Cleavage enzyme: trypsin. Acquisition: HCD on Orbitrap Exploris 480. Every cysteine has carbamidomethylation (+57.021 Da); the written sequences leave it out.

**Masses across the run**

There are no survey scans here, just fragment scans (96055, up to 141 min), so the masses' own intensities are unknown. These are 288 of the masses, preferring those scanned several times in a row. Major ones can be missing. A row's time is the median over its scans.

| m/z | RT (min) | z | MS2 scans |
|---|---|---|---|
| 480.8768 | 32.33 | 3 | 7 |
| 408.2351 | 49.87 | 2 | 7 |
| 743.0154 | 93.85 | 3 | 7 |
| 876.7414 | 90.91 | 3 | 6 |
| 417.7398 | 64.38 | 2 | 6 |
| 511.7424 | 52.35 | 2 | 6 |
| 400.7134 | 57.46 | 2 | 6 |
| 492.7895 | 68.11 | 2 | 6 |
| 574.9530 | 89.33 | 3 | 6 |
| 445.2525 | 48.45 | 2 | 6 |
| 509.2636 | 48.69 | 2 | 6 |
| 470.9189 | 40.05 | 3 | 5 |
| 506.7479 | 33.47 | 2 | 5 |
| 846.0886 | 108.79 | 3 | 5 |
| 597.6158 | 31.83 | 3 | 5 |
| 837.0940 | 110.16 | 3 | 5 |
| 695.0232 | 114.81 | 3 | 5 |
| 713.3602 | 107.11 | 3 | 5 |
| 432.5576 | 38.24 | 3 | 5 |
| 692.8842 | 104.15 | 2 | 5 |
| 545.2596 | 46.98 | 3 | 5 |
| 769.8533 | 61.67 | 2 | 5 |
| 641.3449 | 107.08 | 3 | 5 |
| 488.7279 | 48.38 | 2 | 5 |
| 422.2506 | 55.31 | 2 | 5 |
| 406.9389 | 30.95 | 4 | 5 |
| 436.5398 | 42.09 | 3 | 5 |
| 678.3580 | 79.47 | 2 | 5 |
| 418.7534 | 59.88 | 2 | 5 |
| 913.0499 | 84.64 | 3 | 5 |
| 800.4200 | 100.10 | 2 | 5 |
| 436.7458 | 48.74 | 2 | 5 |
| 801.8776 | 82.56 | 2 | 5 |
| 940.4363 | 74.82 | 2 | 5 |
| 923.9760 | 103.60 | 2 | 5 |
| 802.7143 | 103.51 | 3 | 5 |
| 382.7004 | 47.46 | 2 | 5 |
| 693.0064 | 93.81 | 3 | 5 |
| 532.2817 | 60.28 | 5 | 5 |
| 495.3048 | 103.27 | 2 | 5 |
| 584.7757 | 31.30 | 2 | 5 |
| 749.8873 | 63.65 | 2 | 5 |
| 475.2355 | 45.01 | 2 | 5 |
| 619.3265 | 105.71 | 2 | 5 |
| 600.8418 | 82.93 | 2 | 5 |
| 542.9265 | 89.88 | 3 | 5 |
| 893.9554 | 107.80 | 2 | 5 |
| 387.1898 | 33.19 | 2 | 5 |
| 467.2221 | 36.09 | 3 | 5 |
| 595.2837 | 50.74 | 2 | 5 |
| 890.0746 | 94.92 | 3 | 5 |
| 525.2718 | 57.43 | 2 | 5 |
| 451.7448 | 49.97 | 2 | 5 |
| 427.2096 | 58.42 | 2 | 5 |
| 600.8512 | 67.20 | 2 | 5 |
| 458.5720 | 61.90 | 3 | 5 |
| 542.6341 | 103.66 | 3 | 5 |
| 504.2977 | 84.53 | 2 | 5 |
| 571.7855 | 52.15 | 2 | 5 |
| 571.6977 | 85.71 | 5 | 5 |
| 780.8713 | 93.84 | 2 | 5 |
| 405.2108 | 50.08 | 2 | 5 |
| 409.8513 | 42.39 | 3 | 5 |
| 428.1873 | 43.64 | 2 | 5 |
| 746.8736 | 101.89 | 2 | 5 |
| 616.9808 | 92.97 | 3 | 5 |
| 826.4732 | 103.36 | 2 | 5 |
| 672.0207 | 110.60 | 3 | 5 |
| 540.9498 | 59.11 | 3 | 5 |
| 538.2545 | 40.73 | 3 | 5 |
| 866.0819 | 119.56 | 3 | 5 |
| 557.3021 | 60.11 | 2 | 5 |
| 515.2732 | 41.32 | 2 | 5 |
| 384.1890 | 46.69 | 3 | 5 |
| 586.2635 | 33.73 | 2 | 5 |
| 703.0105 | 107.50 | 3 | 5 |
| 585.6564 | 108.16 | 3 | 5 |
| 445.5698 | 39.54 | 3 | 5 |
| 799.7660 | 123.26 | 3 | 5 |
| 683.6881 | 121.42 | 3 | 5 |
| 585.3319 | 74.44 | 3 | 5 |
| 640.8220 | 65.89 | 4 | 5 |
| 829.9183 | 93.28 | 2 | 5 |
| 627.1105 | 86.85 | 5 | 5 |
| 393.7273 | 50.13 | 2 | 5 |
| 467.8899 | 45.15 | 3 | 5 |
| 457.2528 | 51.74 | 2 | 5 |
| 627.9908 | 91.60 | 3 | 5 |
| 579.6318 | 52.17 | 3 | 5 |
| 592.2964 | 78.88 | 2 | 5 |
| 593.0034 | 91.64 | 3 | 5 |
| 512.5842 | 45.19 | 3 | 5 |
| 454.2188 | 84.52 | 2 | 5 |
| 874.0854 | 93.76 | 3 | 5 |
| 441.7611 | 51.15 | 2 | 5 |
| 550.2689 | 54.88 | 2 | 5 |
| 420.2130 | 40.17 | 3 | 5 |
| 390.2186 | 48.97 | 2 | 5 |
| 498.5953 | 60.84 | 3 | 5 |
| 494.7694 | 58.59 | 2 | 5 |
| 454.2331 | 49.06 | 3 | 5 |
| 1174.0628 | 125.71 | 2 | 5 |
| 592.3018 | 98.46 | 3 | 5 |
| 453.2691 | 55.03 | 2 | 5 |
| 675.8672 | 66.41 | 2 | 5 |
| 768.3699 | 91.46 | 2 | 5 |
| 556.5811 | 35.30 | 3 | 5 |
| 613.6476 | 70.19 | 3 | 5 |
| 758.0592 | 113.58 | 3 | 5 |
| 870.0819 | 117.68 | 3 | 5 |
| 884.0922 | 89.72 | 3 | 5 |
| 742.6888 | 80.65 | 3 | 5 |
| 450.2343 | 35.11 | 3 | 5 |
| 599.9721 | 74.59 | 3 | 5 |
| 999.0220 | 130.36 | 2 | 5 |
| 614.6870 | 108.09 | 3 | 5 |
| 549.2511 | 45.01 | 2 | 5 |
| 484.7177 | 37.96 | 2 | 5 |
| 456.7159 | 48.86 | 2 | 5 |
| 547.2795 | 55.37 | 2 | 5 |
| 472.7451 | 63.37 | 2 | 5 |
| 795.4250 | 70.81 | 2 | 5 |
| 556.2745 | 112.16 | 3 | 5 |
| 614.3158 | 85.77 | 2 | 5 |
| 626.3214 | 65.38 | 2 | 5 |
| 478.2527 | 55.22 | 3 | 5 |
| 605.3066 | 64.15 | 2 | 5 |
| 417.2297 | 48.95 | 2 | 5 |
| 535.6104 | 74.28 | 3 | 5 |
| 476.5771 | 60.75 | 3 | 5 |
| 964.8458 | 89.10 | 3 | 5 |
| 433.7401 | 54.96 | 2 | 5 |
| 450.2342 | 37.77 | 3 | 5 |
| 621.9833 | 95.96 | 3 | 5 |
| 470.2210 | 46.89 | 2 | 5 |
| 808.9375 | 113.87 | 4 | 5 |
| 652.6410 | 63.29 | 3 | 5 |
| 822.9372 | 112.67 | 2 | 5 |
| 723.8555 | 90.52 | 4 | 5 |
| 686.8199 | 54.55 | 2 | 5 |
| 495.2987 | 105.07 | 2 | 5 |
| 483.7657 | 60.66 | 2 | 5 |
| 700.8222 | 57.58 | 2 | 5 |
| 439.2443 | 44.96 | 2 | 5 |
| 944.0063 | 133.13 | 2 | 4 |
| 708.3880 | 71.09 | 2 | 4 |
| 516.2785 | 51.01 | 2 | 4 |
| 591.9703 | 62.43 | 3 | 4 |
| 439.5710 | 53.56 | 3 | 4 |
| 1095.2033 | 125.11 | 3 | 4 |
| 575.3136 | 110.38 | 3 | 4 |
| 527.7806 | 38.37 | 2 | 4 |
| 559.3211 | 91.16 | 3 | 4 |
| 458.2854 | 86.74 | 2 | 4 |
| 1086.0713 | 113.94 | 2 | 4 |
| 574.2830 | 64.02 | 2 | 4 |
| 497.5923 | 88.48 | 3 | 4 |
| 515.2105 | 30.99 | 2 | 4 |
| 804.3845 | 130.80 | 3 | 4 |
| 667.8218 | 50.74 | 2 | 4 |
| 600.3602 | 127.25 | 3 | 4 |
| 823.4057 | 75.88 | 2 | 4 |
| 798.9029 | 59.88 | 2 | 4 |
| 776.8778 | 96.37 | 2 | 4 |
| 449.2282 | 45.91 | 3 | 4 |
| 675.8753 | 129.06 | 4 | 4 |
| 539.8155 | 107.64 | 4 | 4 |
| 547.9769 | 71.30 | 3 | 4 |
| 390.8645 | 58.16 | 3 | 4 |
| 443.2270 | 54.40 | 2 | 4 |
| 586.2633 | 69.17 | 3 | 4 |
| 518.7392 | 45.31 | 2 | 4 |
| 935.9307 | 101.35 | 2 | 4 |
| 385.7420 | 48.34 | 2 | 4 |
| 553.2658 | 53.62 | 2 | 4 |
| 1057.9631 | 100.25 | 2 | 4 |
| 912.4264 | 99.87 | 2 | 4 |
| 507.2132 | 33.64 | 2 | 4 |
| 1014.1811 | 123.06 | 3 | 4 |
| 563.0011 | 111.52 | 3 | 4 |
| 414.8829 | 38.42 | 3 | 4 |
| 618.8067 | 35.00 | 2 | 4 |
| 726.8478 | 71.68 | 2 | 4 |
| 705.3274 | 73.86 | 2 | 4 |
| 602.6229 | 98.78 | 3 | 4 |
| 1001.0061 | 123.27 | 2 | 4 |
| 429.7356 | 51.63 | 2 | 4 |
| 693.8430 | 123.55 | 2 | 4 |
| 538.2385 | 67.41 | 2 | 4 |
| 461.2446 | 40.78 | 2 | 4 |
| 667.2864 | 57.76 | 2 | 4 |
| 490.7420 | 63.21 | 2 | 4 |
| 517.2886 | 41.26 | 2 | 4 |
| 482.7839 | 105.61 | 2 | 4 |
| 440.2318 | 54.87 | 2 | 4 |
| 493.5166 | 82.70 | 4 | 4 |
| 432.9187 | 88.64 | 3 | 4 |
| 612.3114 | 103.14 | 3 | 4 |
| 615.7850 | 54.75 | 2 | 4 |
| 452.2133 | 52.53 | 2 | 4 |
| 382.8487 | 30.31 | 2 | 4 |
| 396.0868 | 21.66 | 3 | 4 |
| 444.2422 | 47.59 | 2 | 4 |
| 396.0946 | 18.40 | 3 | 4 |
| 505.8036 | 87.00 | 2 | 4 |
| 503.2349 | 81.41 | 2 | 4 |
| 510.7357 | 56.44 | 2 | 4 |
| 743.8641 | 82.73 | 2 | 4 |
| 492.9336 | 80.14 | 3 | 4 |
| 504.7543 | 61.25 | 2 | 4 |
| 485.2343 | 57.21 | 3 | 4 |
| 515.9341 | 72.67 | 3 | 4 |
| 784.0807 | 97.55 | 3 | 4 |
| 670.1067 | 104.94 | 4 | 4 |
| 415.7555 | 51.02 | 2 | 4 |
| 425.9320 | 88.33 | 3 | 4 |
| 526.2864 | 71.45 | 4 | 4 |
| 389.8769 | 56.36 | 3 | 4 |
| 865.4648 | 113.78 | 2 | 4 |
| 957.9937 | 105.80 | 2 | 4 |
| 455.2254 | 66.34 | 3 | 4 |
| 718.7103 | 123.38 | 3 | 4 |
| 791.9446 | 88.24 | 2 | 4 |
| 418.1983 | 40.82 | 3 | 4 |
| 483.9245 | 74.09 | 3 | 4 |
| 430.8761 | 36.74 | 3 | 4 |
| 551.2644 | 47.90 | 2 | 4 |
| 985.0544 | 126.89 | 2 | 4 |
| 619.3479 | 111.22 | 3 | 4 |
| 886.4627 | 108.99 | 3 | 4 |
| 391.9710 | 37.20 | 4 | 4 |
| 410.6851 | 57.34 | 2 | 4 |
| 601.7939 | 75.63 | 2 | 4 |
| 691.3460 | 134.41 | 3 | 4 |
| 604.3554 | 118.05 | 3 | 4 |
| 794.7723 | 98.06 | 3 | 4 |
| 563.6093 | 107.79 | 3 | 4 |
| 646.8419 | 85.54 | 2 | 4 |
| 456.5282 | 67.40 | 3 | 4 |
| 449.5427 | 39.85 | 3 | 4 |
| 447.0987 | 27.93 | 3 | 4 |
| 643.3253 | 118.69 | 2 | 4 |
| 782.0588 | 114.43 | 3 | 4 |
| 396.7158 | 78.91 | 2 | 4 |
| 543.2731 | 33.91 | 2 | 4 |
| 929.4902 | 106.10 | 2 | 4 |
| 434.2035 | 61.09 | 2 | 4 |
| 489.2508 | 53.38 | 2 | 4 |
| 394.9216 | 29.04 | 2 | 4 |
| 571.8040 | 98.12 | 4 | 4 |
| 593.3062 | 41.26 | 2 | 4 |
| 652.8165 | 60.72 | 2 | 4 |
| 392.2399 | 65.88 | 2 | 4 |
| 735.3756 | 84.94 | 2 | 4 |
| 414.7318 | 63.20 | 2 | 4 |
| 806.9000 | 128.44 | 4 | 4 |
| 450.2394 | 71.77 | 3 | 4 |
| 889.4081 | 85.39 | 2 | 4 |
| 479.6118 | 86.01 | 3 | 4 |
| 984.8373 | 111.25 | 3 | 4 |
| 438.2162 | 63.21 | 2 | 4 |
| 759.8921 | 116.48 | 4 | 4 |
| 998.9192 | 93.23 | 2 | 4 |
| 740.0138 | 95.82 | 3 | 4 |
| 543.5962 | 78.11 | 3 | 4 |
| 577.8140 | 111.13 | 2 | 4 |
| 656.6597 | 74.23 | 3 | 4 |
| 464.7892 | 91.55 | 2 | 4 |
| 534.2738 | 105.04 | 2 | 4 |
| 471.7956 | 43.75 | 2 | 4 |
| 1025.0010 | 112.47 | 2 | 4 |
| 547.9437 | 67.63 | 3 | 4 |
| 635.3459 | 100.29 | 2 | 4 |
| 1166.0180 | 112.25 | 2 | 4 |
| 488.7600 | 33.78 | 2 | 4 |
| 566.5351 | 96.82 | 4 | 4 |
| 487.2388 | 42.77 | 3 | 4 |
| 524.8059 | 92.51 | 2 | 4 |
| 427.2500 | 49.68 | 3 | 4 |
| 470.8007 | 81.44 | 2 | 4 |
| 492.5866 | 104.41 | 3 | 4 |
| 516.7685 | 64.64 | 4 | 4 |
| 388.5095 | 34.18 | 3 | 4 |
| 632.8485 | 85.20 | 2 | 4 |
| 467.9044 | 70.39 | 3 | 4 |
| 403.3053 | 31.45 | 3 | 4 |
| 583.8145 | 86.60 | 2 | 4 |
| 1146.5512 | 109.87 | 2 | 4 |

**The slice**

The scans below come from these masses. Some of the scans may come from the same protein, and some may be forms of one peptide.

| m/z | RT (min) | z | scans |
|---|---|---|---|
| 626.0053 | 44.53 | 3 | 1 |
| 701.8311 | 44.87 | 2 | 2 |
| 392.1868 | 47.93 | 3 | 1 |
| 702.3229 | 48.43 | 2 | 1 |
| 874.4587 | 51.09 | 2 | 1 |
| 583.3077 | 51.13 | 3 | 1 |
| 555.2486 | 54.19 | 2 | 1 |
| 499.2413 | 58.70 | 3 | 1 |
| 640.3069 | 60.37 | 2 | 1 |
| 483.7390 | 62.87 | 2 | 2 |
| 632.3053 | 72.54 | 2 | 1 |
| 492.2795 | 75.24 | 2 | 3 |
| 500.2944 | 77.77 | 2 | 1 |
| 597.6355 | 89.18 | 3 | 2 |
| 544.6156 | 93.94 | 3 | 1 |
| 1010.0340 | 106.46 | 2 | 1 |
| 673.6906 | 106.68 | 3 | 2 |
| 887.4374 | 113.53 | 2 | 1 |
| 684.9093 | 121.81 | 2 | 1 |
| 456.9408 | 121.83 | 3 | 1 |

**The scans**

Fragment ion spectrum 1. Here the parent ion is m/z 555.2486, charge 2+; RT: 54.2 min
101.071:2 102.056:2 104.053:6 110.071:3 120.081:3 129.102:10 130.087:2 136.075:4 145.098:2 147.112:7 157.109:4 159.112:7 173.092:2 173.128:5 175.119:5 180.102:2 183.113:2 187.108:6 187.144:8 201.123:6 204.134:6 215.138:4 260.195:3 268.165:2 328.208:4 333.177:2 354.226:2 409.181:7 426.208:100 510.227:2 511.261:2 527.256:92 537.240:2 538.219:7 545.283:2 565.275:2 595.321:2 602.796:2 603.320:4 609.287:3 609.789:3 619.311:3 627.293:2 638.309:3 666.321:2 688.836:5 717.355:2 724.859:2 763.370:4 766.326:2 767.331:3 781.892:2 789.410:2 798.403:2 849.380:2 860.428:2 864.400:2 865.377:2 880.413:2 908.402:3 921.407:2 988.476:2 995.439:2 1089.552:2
Ranked matches:
1) TSGM(ox)NPMDLK, probability 80%
2) none of these, probability 20%
Peaks accounted for:
  129.102 y1-H2O
  147.112 y1
  104.053 Imm-M
  603.320 y5
  260.195 y2
  130.087 y1-NH3
  921.407 y8
  864.400 y7
  717.355 y6

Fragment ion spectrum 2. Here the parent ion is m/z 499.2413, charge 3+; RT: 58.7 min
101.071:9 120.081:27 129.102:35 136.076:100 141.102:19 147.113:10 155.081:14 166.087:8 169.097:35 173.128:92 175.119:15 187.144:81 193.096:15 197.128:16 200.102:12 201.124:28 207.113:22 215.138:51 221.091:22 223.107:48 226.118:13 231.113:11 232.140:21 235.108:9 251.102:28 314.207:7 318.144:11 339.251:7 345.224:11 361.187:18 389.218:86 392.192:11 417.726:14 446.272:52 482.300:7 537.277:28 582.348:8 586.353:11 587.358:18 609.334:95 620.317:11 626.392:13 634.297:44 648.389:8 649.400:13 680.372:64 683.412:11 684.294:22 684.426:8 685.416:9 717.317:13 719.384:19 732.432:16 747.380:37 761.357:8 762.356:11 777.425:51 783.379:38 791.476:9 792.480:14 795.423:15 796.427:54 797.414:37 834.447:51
Ranked matches: unidentified
Seems to contain ions of: YGPAYTIGR (2+, m/z 499.26): y1 175.119, b2 221.091, y2 232.140, b3 318.144, y3 345.224, y4 446.272, y5 609.334, y6 680.372, y7 777.425, y8 834.447

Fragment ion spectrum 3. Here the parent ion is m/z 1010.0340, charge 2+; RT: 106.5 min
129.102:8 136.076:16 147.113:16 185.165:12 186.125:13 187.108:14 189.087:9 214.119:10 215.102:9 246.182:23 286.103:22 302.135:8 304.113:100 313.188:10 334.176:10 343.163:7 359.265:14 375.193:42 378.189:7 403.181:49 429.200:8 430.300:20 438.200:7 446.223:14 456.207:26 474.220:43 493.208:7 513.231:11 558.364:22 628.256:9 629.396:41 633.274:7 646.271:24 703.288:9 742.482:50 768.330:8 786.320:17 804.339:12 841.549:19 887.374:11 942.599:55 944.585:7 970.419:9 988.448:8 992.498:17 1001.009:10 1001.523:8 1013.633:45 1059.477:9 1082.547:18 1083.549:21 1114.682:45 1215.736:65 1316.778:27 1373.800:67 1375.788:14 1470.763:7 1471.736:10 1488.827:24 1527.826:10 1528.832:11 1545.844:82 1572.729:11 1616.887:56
Ranked matches:
1) TSDVAGDGTTTATVLAQAIVK, probability 99%
Peaks accounted for:
  304.113 b3
  1545.844 y16
  1373.800 y14
  1215.736 y12
  1616.887 y17
  942.599 y9
  742.482 y7
  403.181 b4
  1114.682 y11
  1013.633 y10
  474.220 b5
  629.396 y6
  1316.778 y13
  456.207 b5-H2O
  646.271 b7
  1488.827 y15
  246.182 y2
  558.364 y5
  286.103 b3-H2O
  430.300 y4
  841.549 y8
  786.320 b9-H2O
  147.113 y1
  187.108 int. DV-CO
  446.223 a5
  359.265 y3
  804.339 b9
  1528.832 y16-NH3
  1572.729 b17-NH3
  513.231 b6-H2O
  887.374 b10-H2O
  313.188 int. LAQ
  1527.826 y16-H2O
  703.288 b8
  628.256 b7-H2O
  189.087 b2
  215.102 int. DV
  1001.523 precursor-NH3++
  302.135 int. SDV
  129.102 y1-H2O
  343.163 int. DVAG

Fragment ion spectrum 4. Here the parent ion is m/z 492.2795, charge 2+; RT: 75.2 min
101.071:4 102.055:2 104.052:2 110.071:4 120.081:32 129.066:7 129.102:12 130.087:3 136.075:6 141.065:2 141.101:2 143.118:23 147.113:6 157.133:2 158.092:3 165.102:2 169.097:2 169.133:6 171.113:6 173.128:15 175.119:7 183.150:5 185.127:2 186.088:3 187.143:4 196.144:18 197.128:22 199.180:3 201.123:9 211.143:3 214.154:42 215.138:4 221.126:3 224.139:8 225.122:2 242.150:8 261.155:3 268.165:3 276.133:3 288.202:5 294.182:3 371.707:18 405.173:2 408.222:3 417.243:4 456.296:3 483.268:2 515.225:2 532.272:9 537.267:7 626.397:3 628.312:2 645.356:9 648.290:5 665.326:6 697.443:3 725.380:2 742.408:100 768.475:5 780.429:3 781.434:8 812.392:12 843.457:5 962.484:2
Ranked matches:
1) QIPLDELR, probability 99%
Peaks accounted for:
  742.408 y6
  214.154 a2
  371.707 y6++
  532.272 y4
  645.356 y5
  224.139 b2-H2O
  242.150 b2
  175.119 y1
  288.202 y2
  183.150 int. IP-CO
  417.243 y3
  101.071 a1
  158.092 y1-NH3
  211.143 int. IP
  483.268 precursor-H2O++
  225.122 b2-NH3
  102.055 Imm-E
  725.380 y6-NH3

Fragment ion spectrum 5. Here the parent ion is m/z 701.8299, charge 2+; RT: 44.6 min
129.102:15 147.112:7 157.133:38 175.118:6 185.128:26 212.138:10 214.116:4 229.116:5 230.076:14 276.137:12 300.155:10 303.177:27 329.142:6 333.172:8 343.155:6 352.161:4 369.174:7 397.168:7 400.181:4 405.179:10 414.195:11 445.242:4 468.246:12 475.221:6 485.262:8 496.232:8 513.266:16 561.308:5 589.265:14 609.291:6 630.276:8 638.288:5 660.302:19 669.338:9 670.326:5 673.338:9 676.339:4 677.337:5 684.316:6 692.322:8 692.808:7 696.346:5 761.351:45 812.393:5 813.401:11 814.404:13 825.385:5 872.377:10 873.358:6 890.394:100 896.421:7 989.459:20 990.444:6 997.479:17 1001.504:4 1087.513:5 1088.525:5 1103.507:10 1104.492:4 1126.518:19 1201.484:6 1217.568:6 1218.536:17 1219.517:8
Ranked matches:
1) ALDNVETANGDQR, probability 99%
Peaks accounted for:
  890.394 y8
  761.351 y7
  157.133 a2
  303.177 y2
  185.128 b2
  989.459 y9
  660.302 y6
  1218.536 y11
  513.266 b5
  589.265 y5
  230.076 int. DN
  814.404 b8
  414.195 b4
  300.155 b3
  872.377 y8-H2O
  1103.507 y10
  496.232 b5-NH3
  397.168 b4-NH3
  475.221 y4
  873.358 y8-NH3
  175.118 y1
  229.116 int. LD
  214.116 int. NV

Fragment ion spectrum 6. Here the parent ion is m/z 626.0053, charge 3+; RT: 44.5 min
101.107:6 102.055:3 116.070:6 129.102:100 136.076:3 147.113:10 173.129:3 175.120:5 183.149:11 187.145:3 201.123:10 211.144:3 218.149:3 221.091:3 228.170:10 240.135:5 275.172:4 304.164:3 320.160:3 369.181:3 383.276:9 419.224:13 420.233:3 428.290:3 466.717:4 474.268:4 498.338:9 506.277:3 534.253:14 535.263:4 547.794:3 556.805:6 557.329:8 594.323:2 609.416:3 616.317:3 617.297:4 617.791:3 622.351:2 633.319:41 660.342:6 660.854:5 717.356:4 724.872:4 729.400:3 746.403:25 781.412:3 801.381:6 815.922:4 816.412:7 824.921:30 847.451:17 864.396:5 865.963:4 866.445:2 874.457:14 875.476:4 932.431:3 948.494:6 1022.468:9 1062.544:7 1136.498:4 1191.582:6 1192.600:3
Ranked matches:
1) KVSIEKENTTIVDGSGAK, probability 99%
Peaks accounted for:
  129.102 y1-H2O
  633.319 y7
  824.921 y16++
  746.403 y8
  847.451 y9
  534.253 y6
  874.457 y17++
  419.224 y5
  147.113 y1
  228.170 b2
  201.123 y2-NH3
  557.329 b5
  1062.544 y11
  816.412 y16-NH3++
  1191.582 y12
  101.107 a1
  948.494 y10
  660.342 y13++
  556.805 b10-H2O++
  724.872 y14++
  815.922 y16-H2O++
  275.172 y3
  211.144 b2-NH3
  781.412 y15++
  506.277 b9-H2O++
  428.290 b4
  102.055 Imm-E
  218.149 y2
  729.400 b13++
  622.351 b11++

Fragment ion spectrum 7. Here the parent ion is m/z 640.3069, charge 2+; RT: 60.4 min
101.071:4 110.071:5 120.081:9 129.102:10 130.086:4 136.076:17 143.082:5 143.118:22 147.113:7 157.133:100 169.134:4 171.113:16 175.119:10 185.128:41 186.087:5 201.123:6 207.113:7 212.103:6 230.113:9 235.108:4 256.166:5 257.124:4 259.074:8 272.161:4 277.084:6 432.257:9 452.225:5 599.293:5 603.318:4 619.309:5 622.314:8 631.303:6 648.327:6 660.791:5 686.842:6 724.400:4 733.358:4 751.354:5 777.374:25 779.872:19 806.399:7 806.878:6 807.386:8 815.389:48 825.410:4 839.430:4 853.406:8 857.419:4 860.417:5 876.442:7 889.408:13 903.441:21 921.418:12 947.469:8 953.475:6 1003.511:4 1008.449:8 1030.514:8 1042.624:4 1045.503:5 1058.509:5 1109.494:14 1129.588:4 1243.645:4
Ranked matches:
1) AVTSGMNPM(ox)DLK, probability 95%
Peaks accounted for:
  143.118 a2
  171.113 b2
  1109.494 y10
  921.418 y8
  129.102 y1-H2O
  1008.449 y9
  147.113 y1
  631.303 precursor-H2O++
  1045.503 y10-CH4SO
  619.309 y5
  733.358 y6
  857.419 y8-CH4SO
  272.161 b3
  130.086 y1-NH3

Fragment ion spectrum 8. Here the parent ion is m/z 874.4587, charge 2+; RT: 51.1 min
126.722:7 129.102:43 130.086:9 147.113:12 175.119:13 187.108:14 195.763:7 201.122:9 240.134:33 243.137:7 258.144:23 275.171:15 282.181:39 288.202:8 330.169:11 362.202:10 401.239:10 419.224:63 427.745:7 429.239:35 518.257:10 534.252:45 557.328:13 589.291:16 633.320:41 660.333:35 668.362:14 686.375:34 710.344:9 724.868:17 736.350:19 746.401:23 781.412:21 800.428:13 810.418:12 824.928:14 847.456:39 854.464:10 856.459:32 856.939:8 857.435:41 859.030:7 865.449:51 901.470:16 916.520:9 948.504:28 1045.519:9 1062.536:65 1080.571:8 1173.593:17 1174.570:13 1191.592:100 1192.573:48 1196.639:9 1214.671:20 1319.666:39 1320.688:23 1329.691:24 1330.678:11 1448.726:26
Against scan 6, the neutral mass is about 128.09 Da lighter. The peaks in common include that scan's y9, y10, y11, y12, y13++, y14++, y15++ and y16++. Shifted by that mass: that scan's b5 to 429.239 (b4 here).
Ranked matches:
1) VSIEKENTTIVDGSGAK, probability 99%
Peaks accounted for:
  1191.592 y12
  1062.536 y11
  419.224 y5
  865.449 precursor-H2O++
  534.252 y6
  129.102 y1-H2O
  633.320 y7
  1319.666 y13
  847.456 y9
  282.181 b3-H2O
  429.239 b4
  660.333 y13++
  686.375 b6
  948.504 y10
  1448.726 y14
  1329.691 b12
  258.144 y3-NH3
  746.401 y8
  781.412 y15++
  1214.671 b11
  724.868 y14++
  1173.593 y12-H2O
  901.470 b8
  275.171 y3
  187.108 b2
  668.362 b6-H2O
  824.928 y16++
  557.328 b5
  1174.570 y12-NH3
  800.428 b7
  147.113 y1
  330.169 int. SIE
  401.239 a4
  362.202 y4
  130.086 y1-NH3
  1045.519 y11-NH3
  201.122 y2-NH3
  1196.639 b11-H2O

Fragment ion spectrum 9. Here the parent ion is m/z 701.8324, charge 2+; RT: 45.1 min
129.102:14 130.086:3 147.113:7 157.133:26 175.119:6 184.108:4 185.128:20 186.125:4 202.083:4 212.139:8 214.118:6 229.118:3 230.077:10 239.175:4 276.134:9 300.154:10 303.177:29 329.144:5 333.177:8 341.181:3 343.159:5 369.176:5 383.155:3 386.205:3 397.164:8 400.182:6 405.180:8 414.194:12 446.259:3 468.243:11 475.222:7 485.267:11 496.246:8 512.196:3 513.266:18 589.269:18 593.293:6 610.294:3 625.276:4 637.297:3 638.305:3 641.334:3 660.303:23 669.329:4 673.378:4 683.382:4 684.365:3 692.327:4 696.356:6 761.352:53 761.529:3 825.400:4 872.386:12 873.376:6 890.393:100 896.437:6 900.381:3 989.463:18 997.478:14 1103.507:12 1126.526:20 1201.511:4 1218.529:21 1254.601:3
Same precursor as scan 5 and at about the same time. Shared peaks include scan 5's y4, y5, y6, y7, y8, y9, y10 and y11.
Ranked matches:
1) ALDNVETANGDQR, probability 99%
Peaks accounted for:
  890.393 y8
  761.352 y7
  303.177 y2
  157.133 a2
  660.303 y6
  1218.529 y11
  185.128 b2
  989.463 y9
  589.269 y5
  513.266 b5
  1103.507 y10
  872.386 y8-H2O
  414.194 b4
  485.267 a5
  230.077 int. DN
  300.154 b3
  496.246 b5-NH3
  475.222 y4
  175.119 y1
  873.376 y8-NH3
  214.118 int. NV
  329.144 int. DNV
  343.159 int. LDN
  186.125 int. NV-CO
  625.276 b6-NH3
  1201.511 y11-NH3
  202.083 int. DN-CO
  229.118 int. LD
  386.205 a4
Another precursor seems to contribute: M(ox)KETAESYLGEK (2+, m/z 701.33): y1 147.113, y3 333.177, b3 405.180, y4 446.259, y6 696.356, y7 825.400, y8 896.437, y9 997.478, y10 1126.526

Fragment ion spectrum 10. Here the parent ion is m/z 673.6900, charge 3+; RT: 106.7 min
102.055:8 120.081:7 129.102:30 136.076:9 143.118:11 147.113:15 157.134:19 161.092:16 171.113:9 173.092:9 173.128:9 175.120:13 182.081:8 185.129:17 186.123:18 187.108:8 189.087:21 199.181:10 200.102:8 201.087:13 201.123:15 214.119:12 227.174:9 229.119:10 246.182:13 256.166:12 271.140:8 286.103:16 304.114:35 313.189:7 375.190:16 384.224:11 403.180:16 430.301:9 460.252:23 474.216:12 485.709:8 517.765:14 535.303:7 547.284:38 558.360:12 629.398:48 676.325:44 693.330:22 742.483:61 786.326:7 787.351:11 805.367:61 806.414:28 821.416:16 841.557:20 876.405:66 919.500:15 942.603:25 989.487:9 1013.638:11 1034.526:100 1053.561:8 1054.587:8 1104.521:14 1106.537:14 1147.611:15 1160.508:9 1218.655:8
Same neutral mass as scan 3, at another charge and at about the same time. Shared peaks include that scan's y2, y4, y5, y6, y7, y8, y9 and y10.
Ranked matches:
1) TSDVAGDGTTTATVLAQAIVK, probability 99%
Peaks accounted for:
  742.483 y7
  629.398 y6
  304.114 b3
  129.102 y1-H2O
  942.603 y9
  189.087 b2
  841.557 y8
  375.190 a4
  403.180 b4
  161.092 a2
  286.103 b3-H2O
  147.113 y1
  246.182 y2
  474.216 b5
  558.360 y5
  1013.638 y10
  384.224 int. LAQA
  1160.508 b13-H2O
  430.301 y4
  271.140 int. AQA
  786.326 b9-H2O
  313.189 int. LAQ

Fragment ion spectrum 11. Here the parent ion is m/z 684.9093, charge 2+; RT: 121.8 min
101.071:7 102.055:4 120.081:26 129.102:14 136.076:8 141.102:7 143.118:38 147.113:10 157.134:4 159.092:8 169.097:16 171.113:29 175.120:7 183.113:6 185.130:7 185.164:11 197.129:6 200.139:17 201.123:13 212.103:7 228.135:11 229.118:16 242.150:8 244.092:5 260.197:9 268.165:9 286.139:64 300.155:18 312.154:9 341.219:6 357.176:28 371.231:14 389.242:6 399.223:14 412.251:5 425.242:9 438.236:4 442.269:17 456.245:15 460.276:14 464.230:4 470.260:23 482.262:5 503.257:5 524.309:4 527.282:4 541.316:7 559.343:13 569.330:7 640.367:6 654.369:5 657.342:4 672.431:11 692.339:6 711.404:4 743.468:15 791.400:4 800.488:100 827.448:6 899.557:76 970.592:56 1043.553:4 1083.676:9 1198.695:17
Ranked matches:
1) GIDLAVGAIVAELK, probability 99%
Peaks accounted for:
  800.488 y8
  899.557 y9
  286.139 b3
  970.592 y10
  143.118 a2
  171.113 b2
  470.260 b5
  300.155 int. DLA
  1198.695 y12
  442.269 y4-H2O
  229.118 int. ID
  743.468 y7
  460.276 y4
  399.223 b4
  371.231 y3-H2O
  129.102 y1-H2O
  559.343 y5
  201.123 int. ID-CO
  228.135 int. AVG
  672.431 y6
  147.113 y1
  1083.676 y11
  260.197 y2
  242.150 int. GAI
  569.330 b6
  185.130 int. LA
  341.219 int. LAVG
  389.242 y3
  102.055 Imm-E
  157.134 int. LA-CO

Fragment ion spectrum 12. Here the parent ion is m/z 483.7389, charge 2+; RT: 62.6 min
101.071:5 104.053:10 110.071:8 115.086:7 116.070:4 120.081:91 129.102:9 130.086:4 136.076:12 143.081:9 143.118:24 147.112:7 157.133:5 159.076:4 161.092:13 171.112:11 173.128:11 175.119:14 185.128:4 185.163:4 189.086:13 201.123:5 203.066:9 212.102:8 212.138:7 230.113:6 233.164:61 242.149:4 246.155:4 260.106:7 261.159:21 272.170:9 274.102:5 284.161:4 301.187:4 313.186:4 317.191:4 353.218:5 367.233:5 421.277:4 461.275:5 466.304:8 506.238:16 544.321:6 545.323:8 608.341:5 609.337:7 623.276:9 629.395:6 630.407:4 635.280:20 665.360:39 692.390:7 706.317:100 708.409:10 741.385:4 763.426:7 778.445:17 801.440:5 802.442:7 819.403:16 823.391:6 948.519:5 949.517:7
Ranked matches:
1) FLAEAMER, probability 99%
Peaks accounted for:
  706.317 y6
  120.081 Imm-F
  233.164 a2
  261.159 b2
  635.280 y5
  819.403 y7
  506.238 y4
  175.119 y1
  104.053 Imm-M
  157.133 int. LA-CO
  185.128 int. LA

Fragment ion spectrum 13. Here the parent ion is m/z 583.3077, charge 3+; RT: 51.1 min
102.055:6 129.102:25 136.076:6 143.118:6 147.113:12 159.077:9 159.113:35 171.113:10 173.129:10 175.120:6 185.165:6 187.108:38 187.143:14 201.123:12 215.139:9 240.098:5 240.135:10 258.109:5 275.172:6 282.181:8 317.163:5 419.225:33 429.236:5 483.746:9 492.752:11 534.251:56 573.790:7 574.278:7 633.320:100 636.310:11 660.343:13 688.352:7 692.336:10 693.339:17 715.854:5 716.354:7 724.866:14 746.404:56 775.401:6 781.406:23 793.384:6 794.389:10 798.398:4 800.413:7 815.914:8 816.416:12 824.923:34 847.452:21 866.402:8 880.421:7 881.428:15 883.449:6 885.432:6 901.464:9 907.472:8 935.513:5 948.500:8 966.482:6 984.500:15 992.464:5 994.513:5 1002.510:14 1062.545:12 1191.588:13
The same neutral mass as scan 8, in a different charge state and at about the same time. Shared peaks include that scan's y9, y10, y11, y12, y13++, y14++, y15++ and y16++.
Ranked matches:
1) VSIEKENTTIVDGSGAK, probability 99%
Peaks accounted for:
  633.320 y7
  534.251 y6
  746.404 y8
  187.108 b2
  159.113 a2
  824.923 y16++
  419.225 y5
  129.102 y1-H2O
  781.406 y15++
  847.452 y9
  984.500 b9-H2O
  1002.510 b9
  724.866 y14++
  187.143 int. TI-CO
  1191.588 y12
  660.343 y13++
  816.416 y16-NH3++
  147.113 y1
  201.123 y2-NH3
  1062.545 y11
  492.752 b9-H2O++
  215.139 int. TI
  901.464 b8
  282.181 b3-H2O
  948.500 y10
  815.914 y16-H2O++
  800.413 b7
  716.354 y14-NH3++
  275.172 y3
  883.449 b8-H2O
  102.055 Imm-E
  715.854 y14-H2O++
  429.236 b4
  317.163 y7++

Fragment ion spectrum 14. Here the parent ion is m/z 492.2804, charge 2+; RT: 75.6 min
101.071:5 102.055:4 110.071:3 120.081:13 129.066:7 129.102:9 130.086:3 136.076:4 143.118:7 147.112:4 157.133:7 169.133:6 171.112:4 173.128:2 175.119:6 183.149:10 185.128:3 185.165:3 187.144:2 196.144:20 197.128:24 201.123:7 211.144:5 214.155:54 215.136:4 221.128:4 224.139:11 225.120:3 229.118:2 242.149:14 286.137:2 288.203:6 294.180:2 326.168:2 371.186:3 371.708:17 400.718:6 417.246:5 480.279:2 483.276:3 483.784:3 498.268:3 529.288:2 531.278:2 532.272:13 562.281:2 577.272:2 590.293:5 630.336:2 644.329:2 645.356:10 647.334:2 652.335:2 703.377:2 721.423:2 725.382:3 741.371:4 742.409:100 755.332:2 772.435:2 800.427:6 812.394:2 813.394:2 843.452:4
The same precursor as scan 4 and at about the same time. Recurring here: scan 4's b2, y1, y2, y3, y4, y5, y6 and y6++.
Ranked matches:
1) QIPLDELR, probability 99%
Peaks accounted for:
  742.409 y6
  214.155 a2
  371.708 y6++
  242.149 b2
  532.272 y4
  224.139 b2-H2O
  645.356 y5
  183.149 int. IP-CO
  201.123 int. LD-CO
  175.119 y1
  288.203 y2
  211.144 int. IP
  417.246 y3
  101.071 a1
  102.055 Imm-E
  483.276 precursor-H2O++
  225.120 b2-NH3
  725.382 y6-NH3
  229.118 int. LD
  326.168 int. PLD

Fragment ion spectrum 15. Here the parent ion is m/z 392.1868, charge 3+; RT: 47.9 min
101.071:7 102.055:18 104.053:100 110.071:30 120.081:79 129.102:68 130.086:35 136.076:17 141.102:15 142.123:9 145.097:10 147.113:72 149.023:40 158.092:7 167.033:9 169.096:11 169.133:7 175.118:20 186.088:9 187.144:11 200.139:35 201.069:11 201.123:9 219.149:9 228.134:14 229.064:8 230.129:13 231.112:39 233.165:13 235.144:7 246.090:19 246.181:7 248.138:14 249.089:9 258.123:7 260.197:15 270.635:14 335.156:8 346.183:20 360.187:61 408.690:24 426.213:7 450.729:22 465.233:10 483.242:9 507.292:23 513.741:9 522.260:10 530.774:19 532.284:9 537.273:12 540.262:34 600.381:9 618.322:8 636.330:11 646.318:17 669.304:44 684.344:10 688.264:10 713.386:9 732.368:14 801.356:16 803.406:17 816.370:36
Ranked matches:
1) MNLFEGHGNR, probability 99%
Peaks accounted for:
  104.053 Imm-M
  120.081 Imm-F
  669.304 y6
  816.370 y7
  540.262 y5
  110.071 Imm-H
  408.690 y7++
  346.183 y3
  175.118 y1
  246.090 b2
  102.055 Imm-E
  270.635 y5++
  465.233 y8++
  513.741 y9-NH3++
  483.242 y4
  229.064 b2-NH3
  335.156 y6++
  158.092 y1-NH3

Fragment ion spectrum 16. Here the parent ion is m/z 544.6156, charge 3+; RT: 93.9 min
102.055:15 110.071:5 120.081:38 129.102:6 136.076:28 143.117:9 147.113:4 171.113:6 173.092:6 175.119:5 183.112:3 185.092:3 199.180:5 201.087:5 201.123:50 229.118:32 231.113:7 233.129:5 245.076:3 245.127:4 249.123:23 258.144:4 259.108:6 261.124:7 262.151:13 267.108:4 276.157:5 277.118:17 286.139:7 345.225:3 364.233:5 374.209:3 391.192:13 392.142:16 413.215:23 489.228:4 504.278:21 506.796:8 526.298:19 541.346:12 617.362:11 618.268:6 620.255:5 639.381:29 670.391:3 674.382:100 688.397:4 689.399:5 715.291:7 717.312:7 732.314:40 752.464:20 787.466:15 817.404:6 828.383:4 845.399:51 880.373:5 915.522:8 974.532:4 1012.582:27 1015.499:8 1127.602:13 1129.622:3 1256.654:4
Ranked matches:
1) VEFEDPYILIHEK, probability 99%
Peaks accounted for:
  201.123 a2
  120.081 Imm-F
  229.118 b2
  639.381 y5
  136.076 Imm-Y
  1012.582 y8
  413.215 y3
  752.464 y6
  526.298 y4
  392.142 int. FED
  102.055 Imm-E
  1127.602 y9
  506.796 y8++
  915.522 y7
  717.312 b6
  129.102 y1-H2O
  880.373 b7
  276.157 y2
  620.255 b5
  110.071 Imm-H
  364.233 int. LIH
  258.144 y2-H2O
  147.113 y1
  1256.654 y10
  374.209 int. PYI
Another precursor seems to contribute: KGDTSENLIGLLESR (3+, m/z 544.62): y1 175.119, y2 262.151, y3 391.192, b5 489.228, y4 504.278, y5 617.362, b6 618.268, y6 674.382, b7 732.314, y7 787.466, b8 845.399, b10 1015.499

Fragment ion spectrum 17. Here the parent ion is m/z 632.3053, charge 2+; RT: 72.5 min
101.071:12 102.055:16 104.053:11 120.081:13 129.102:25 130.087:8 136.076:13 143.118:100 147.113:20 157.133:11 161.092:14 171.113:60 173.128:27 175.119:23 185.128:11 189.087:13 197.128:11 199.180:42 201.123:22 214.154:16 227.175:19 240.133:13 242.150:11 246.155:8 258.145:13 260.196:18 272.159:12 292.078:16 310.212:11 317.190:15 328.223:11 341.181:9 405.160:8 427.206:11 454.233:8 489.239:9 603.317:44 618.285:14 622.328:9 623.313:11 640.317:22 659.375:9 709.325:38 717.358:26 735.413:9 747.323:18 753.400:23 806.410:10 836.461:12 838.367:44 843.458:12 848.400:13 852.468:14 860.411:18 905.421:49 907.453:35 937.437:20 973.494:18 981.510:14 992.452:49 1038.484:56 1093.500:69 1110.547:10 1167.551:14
Compared with scan 7, this peptide measures about 16.00 Da lighter. Shared peaks include that scan's b2, b3 and y1. Shifted by that mass: that scan's y5 to 603.317, y6 to 717.358, y8 to 905.421, y9 to 992.452, y10 to 1093.500.
Ranked matches:
1) AVTSGMNPMDLK, probability 99%
Peaks accounted for:
  143.118 a2
  1093.500 y10
  171.113 b2
  905.421 y8
  992.452 y9
  603.317 y5
  717.358 y6
  129.102 y1-H2O
  147.113 y1
  260.196 y2
  848.400 y7
  272.159 b3
  104.053 Imm-M
  489.239 y4-NH3
  341.181 b4-H2O
  130.087 y1-NH3
Another precursor seems to contribute: MCLLEGAEDAR (2+, m/z 632.79): y1 175.119, y2 246.155, b2 292.078, b3 405.160, y6 618.285, y7 747.323, y8 860.411, y9 973.494

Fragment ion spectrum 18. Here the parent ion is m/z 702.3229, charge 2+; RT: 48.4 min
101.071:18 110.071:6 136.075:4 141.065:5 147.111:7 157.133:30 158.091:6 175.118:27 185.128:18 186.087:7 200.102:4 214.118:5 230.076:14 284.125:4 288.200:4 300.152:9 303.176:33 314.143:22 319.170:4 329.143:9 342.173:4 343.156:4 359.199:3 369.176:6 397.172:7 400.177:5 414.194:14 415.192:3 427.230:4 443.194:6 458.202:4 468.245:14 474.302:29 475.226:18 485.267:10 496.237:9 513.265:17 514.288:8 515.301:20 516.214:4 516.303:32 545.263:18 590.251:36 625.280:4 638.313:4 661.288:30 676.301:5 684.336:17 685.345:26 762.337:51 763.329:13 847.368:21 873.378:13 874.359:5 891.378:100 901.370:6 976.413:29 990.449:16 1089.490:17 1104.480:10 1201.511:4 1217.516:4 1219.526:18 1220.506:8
Relative to scan 9, this peptide measures about 0.98 Da heavier. The peaks in common include scan 9's b2, b3, b4, b5, y1, y2 and y4. Shifted by that mass: that scan's y5 to 590.251, y6 to 661.288, y7 to 762.337, y8 to 891.378, y9 to 990.449.
Ranked matches:
1) ALDNVETAN(deam)GDQR, probability 99%
Peaks accounted for:
  891.378 y8
  762.337 y7
  590.251 y5
  303.176 y2
  661.288 y6
  157.133 a2
  175.118 y1
  475.226 y4
  101.071 Imm-Q
  1219.526 y11
  185.128 b2
  513.265 b5
  990.449 y9
  230.076 int. DN
  414.194 b4
  873.378 y8-H2O
  1104.480 y10
  485.267 a5
  329.143 int. DNV
  300.152 b3
  496.237 b5-NH3
  397.172 b4-NH3
  158.091 y1-NH3
  874.359 y8-NH3
  214.118 int. NV
  458.202 y4-NH3
  1201.511 y11-H2O
  625.280 b6-NH3

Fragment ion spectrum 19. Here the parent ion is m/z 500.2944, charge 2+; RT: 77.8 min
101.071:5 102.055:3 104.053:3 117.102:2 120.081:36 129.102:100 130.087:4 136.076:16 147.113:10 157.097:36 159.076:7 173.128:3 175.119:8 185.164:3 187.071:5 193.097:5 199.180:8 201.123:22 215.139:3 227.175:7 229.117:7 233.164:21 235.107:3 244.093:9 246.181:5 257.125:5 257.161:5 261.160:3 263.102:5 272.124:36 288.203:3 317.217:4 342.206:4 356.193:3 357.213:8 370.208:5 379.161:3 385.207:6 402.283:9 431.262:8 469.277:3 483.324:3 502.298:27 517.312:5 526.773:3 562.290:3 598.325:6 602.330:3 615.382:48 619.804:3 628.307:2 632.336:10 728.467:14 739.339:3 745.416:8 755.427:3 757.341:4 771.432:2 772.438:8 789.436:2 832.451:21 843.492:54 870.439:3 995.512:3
Ranked matches:
1) GVDILANAVK, probability 99%
Peaks accounted for:
  129.102 a2
  843.492 y8
  615.382 y6
  157.097 b2
  272.124 b3
  502.298 y5
  201.123 int. DI-CO
  728.467 y7
  147.113 y1
  431.262 y4
  199.180 int. IL-CO
  357.213 a4
  227.175 int. IL
  229.117 int. DI
  385.207 b4
  246.181 y2
  257.125 int. ANA
  370.208 int. LANA
  317.217 y3
  130.087 y1-NH3
  356.193 int. ANAV
Another precursor seems to contribute: LFDAGYSLDDVRK (3+, m/z 500.26): b2 261.160, y3 402.283, y4 517.312, y5 632.336, y6 745.416, y7 832.451, y8 995.512

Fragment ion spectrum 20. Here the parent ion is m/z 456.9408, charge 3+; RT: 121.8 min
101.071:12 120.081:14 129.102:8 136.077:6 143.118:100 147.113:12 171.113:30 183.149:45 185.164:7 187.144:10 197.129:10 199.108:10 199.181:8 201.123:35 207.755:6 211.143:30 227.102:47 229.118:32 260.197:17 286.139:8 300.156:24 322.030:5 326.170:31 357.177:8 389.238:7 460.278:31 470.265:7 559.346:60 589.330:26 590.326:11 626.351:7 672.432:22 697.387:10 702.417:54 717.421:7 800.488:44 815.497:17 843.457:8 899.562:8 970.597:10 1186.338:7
Same neutral mass as scan 11, at another charge and at about the same time. The peaks in common include that scan's y2, y3, y4, y5, y6, y8, y9 and y10.
Ranked matches:
1) GIDLAVGAIVAELK, probability 99%
Peaks accounted for:
  143.118 a2
  559.346 y5
  800.488 y8
  201.123 int. ID-CO
  229.118 int. ID
  460.278 y4
  171.113 b2
  300.156 int. DLA
  672.432 y6
  260.197 y2
  147.113 y1
  970.597 y10
  697.387 b8
  286.139 b3
  899.562 y9
  129.102 y1-H2O
  470.265 b5
  626.351 b7
  389.238 y3

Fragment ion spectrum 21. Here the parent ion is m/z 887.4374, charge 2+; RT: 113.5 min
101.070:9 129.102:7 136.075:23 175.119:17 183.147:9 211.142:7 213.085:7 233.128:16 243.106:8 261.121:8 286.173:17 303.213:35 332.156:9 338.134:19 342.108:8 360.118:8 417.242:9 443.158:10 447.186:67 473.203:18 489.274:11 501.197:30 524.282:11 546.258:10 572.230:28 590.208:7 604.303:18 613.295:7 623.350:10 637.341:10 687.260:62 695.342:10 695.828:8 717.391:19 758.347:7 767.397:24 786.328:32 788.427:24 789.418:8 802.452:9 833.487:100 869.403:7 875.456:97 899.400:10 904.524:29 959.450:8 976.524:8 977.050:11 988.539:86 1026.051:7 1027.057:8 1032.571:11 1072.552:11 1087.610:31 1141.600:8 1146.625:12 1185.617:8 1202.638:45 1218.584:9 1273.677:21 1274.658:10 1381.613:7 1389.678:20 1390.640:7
Ranked matches:
1) (pyro)-QEPYADVISAIDADKR, probability 99%
Peaks accounted for:
  875.456 y8
  988.539 y9
  447.186 int. PYAD
  687.260 b6
  1202.638 y11
  303.213 y2
  786.328 b7
  1087.610 y10
  501.197 b4
  572.230 b5
  767.397 y14++
  788.427 y7
  136.075 Imm-Y
  1273.677 y12
  338.134 b3
  717.391 y6
  473.203 a4
  604.303 y5
  175.119 y1
  233.128 int. PY-CO
  489.274 y4
  546.258 int. PYADV
  637.341 y12++
  101.070 Imm-Q
  1185.617 y11-NH3
  261.121 int. PY
  213.085 a2
Another precursor seems to contribute: ETM(ox)TEVYRPLYLNQAPLVFTTR (3+, m/z 886.79): y4 524.282, y5 623.350, y7 833.487, y8 904.524, y10 1146.625

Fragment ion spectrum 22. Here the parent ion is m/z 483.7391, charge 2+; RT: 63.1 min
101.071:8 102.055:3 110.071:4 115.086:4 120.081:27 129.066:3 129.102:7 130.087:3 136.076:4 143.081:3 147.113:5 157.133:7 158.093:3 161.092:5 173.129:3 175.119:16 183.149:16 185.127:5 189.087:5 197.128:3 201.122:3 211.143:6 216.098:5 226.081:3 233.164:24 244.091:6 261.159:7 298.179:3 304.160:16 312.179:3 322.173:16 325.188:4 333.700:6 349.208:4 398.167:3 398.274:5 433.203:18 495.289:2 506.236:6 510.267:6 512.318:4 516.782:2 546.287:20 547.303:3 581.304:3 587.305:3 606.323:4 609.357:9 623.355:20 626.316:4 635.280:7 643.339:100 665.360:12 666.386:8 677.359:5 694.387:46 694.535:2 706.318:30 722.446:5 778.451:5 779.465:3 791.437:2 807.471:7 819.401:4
Same precursor as scan 12 and at about the same time. The peaks in common include that scan's b2, y1, y4, y5, y6 and y7.
Ranked matches:
1) FLAEAMER, probability 99%
Peaks accounted for:
  706.318 y6
  120.081 Imm-F
  233.164 a2
  304.160 y2
  175.119 y1
  635.280 y5
  261.159 b2
  506.236 y4
  819.401 y7
  102.055 Imm-E
  158.093 y1-NH3

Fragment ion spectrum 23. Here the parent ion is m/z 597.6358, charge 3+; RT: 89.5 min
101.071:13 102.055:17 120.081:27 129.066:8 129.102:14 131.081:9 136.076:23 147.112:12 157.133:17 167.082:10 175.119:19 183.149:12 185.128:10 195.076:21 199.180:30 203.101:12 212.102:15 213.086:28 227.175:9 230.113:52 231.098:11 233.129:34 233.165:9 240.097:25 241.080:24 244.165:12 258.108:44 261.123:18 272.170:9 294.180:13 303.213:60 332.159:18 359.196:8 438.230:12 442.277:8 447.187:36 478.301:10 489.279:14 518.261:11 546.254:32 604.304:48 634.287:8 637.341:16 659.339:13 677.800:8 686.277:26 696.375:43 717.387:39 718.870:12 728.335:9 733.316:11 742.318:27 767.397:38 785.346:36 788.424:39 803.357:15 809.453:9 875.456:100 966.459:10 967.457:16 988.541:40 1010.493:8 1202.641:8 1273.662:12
Relative to scan 21, this peptide measures about 17.03 Da heavier. Recurring here: that scan's y6, y7, y8, y9, y11, y12, y12++ and y14++. Moved by the same mass: scan 21's b7 to 803.357.
Ranked matches:
1) QEPYADVISAIDADKR, probability 99%
Peaks accounted for:
  875.456 y8
  303.213 y2
  230.113 a2
  604.304 y5
  258.108 b2
  988.541 y9
  788.424 y7
  717.387 y6
  767.397 y14++
  785.346 b7-H2O
  447.187 int. PYAD
  233.129 int. PY-CO
  546.254 int. PYADV
  686.277 b6-H2O
  240.097 b2-H2O
  241.080 b2-NH3
  136.076 Imm-Y
  175.119 y1
  261.123 int. PY
  332.159 int. PYA
  157.133 int. AI-CO
  102.055 Imm-E
  637.341 y12++
  803.357 b7
  489.279 y4
  659.339 int. PYADVI
  101.071 a1
  718.870 y13++
  438.230 y8++
  1273.662 y12
  185.128 int. AI
  359.196 y6++
  1202.641 y11
Another precursor seems to contribute: TEAEIERHADDSEPLSMLAFK (4+, m/z 598.04): y1 147.112, b2 231.098, y2 294.180, y4 478.301, y6 696.375, y7 809.453, b8 966.459

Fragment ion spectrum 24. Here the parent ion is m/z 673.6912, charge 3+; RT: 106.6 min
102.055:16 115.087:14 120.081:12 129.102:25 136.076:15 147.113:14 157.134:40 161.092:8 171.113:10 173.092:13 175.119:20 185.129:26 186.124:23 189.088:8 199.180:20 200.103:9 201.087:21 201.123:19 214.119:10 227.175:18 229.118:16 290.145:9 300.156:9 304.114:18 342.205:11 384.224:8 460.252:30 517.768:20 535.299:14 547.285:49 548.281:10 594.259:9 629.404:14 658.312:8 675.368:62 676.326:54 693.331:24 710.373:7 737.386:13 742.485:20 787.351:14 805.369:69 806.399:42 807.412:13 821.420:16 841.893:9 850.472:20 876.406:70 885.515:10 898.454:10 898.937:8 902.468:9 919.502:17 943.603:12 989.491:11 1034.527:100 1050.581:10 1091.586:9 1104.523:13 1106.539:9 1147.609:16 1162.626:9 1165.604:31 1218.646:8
The same neutral mass as scan 3, at another charge and at about the same time. Recurring here: scan 3's b2, b3, y1, y6 and y7.
Ranked matches:
1) TSDVAGDGTTTATVLAQAIVK, probability 90%
Peaks accounted for:
  129.102 y1-H2O
  742.485 y7
  304.114 b3
  147.113 y1
  629.404 y6
  189.088 b2
  161.092 a2

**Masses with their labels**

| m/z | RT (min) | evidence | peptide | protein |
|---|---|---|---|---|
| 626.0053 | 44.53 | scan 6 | KVSIEKENTTIVDGSGAK | groEL3 (or a close relative) |
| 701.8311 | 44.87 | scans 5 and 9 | ALDNVETANGDQR | groEL3 |
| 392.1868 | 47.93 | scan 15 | MNLFEGHGNR | DUF2093 domain-containing protein (Q1MKU8) |
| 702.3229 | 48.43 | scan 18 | ALDNVETAN(deam)GDQR | groEL3 |
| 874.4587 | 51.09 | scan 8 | VSIEKENTTIVDGSGAK | groEL3 (or a close relative) |
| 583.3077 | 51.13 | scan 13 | VSIEKENTTIVDGSGAK | groEL3 (or a close relative) |
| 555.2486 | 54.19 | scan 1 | TSGM(ox)NPMDLK (uncertain) | groEL3 (or a close relative), if the peptide is right |
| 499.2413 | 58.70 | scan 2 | unknown | - |
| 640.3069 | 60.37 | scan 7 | AVTSGMNPM(ox)DLK | groEL3 (or a close relative) |
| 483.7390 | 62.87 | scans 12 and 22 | FLAEAMER | groEL3 |
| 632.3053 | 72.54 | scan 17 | AVTSGMNPMDLK | groEL3 (or a close relative) |
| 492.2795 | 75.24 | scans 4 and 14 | QIPLDELR | DUF2093 domain-containing protein (Q1MKU8) |
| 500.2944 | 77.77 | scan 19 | GVDILANAVK | groEL3 (or a close relative) |
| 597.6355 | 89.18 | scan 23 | QEPYADVISAIDADKR | DUF2093 domain-containing protein (Q1MKU8) |
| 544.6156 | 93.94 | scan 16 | VEFEDPYILIHEK | groEL3 (or a close relative) |
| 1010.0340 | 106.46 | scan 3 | TSDVAGDGTTTATVLAQAIVK | groEL3 |
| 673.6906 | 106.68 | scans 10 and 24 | TSDVAGDGTTTATVLAQAIVK | groEL3 |
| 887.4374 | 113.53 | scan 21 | (pyro)-QEPYADVISAIDADKR | DUF2093 domain-containing protein (Q1MKU8) |
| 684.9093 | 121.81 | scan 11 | GIDLAVGAIVAELK | groEL3 |
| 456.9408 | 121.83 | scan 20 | GIDLAVGAIVAELK | groEL3 |

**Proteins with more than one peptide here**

- Scans 3, 5, 6, 7, 8, 9, 10, 11, 12, 13, 16, 17, 18, 19, 20, 22 and 24: 9 peptides of Chaperonin GroEL 3 (groEL3, Q1M3H2, Rhizobium johnstonii). These scans cover residues 19-28, 81-101, 106-117, 119-132, 161-168, 213-225, 322-339 and 425-437 of its 542 residues. 5 of the peptides could also come from a close relative. Scan 1 may belong here too.
- Scans 4, 14, 15, 21 and 23: 3 peptides of DUF2093 domain-containing protein (RL0909, Q1MKU8, Rhizobium johnstonii). These scans cover residues 51-60, 88-95 and 102-117 of its 126 residues.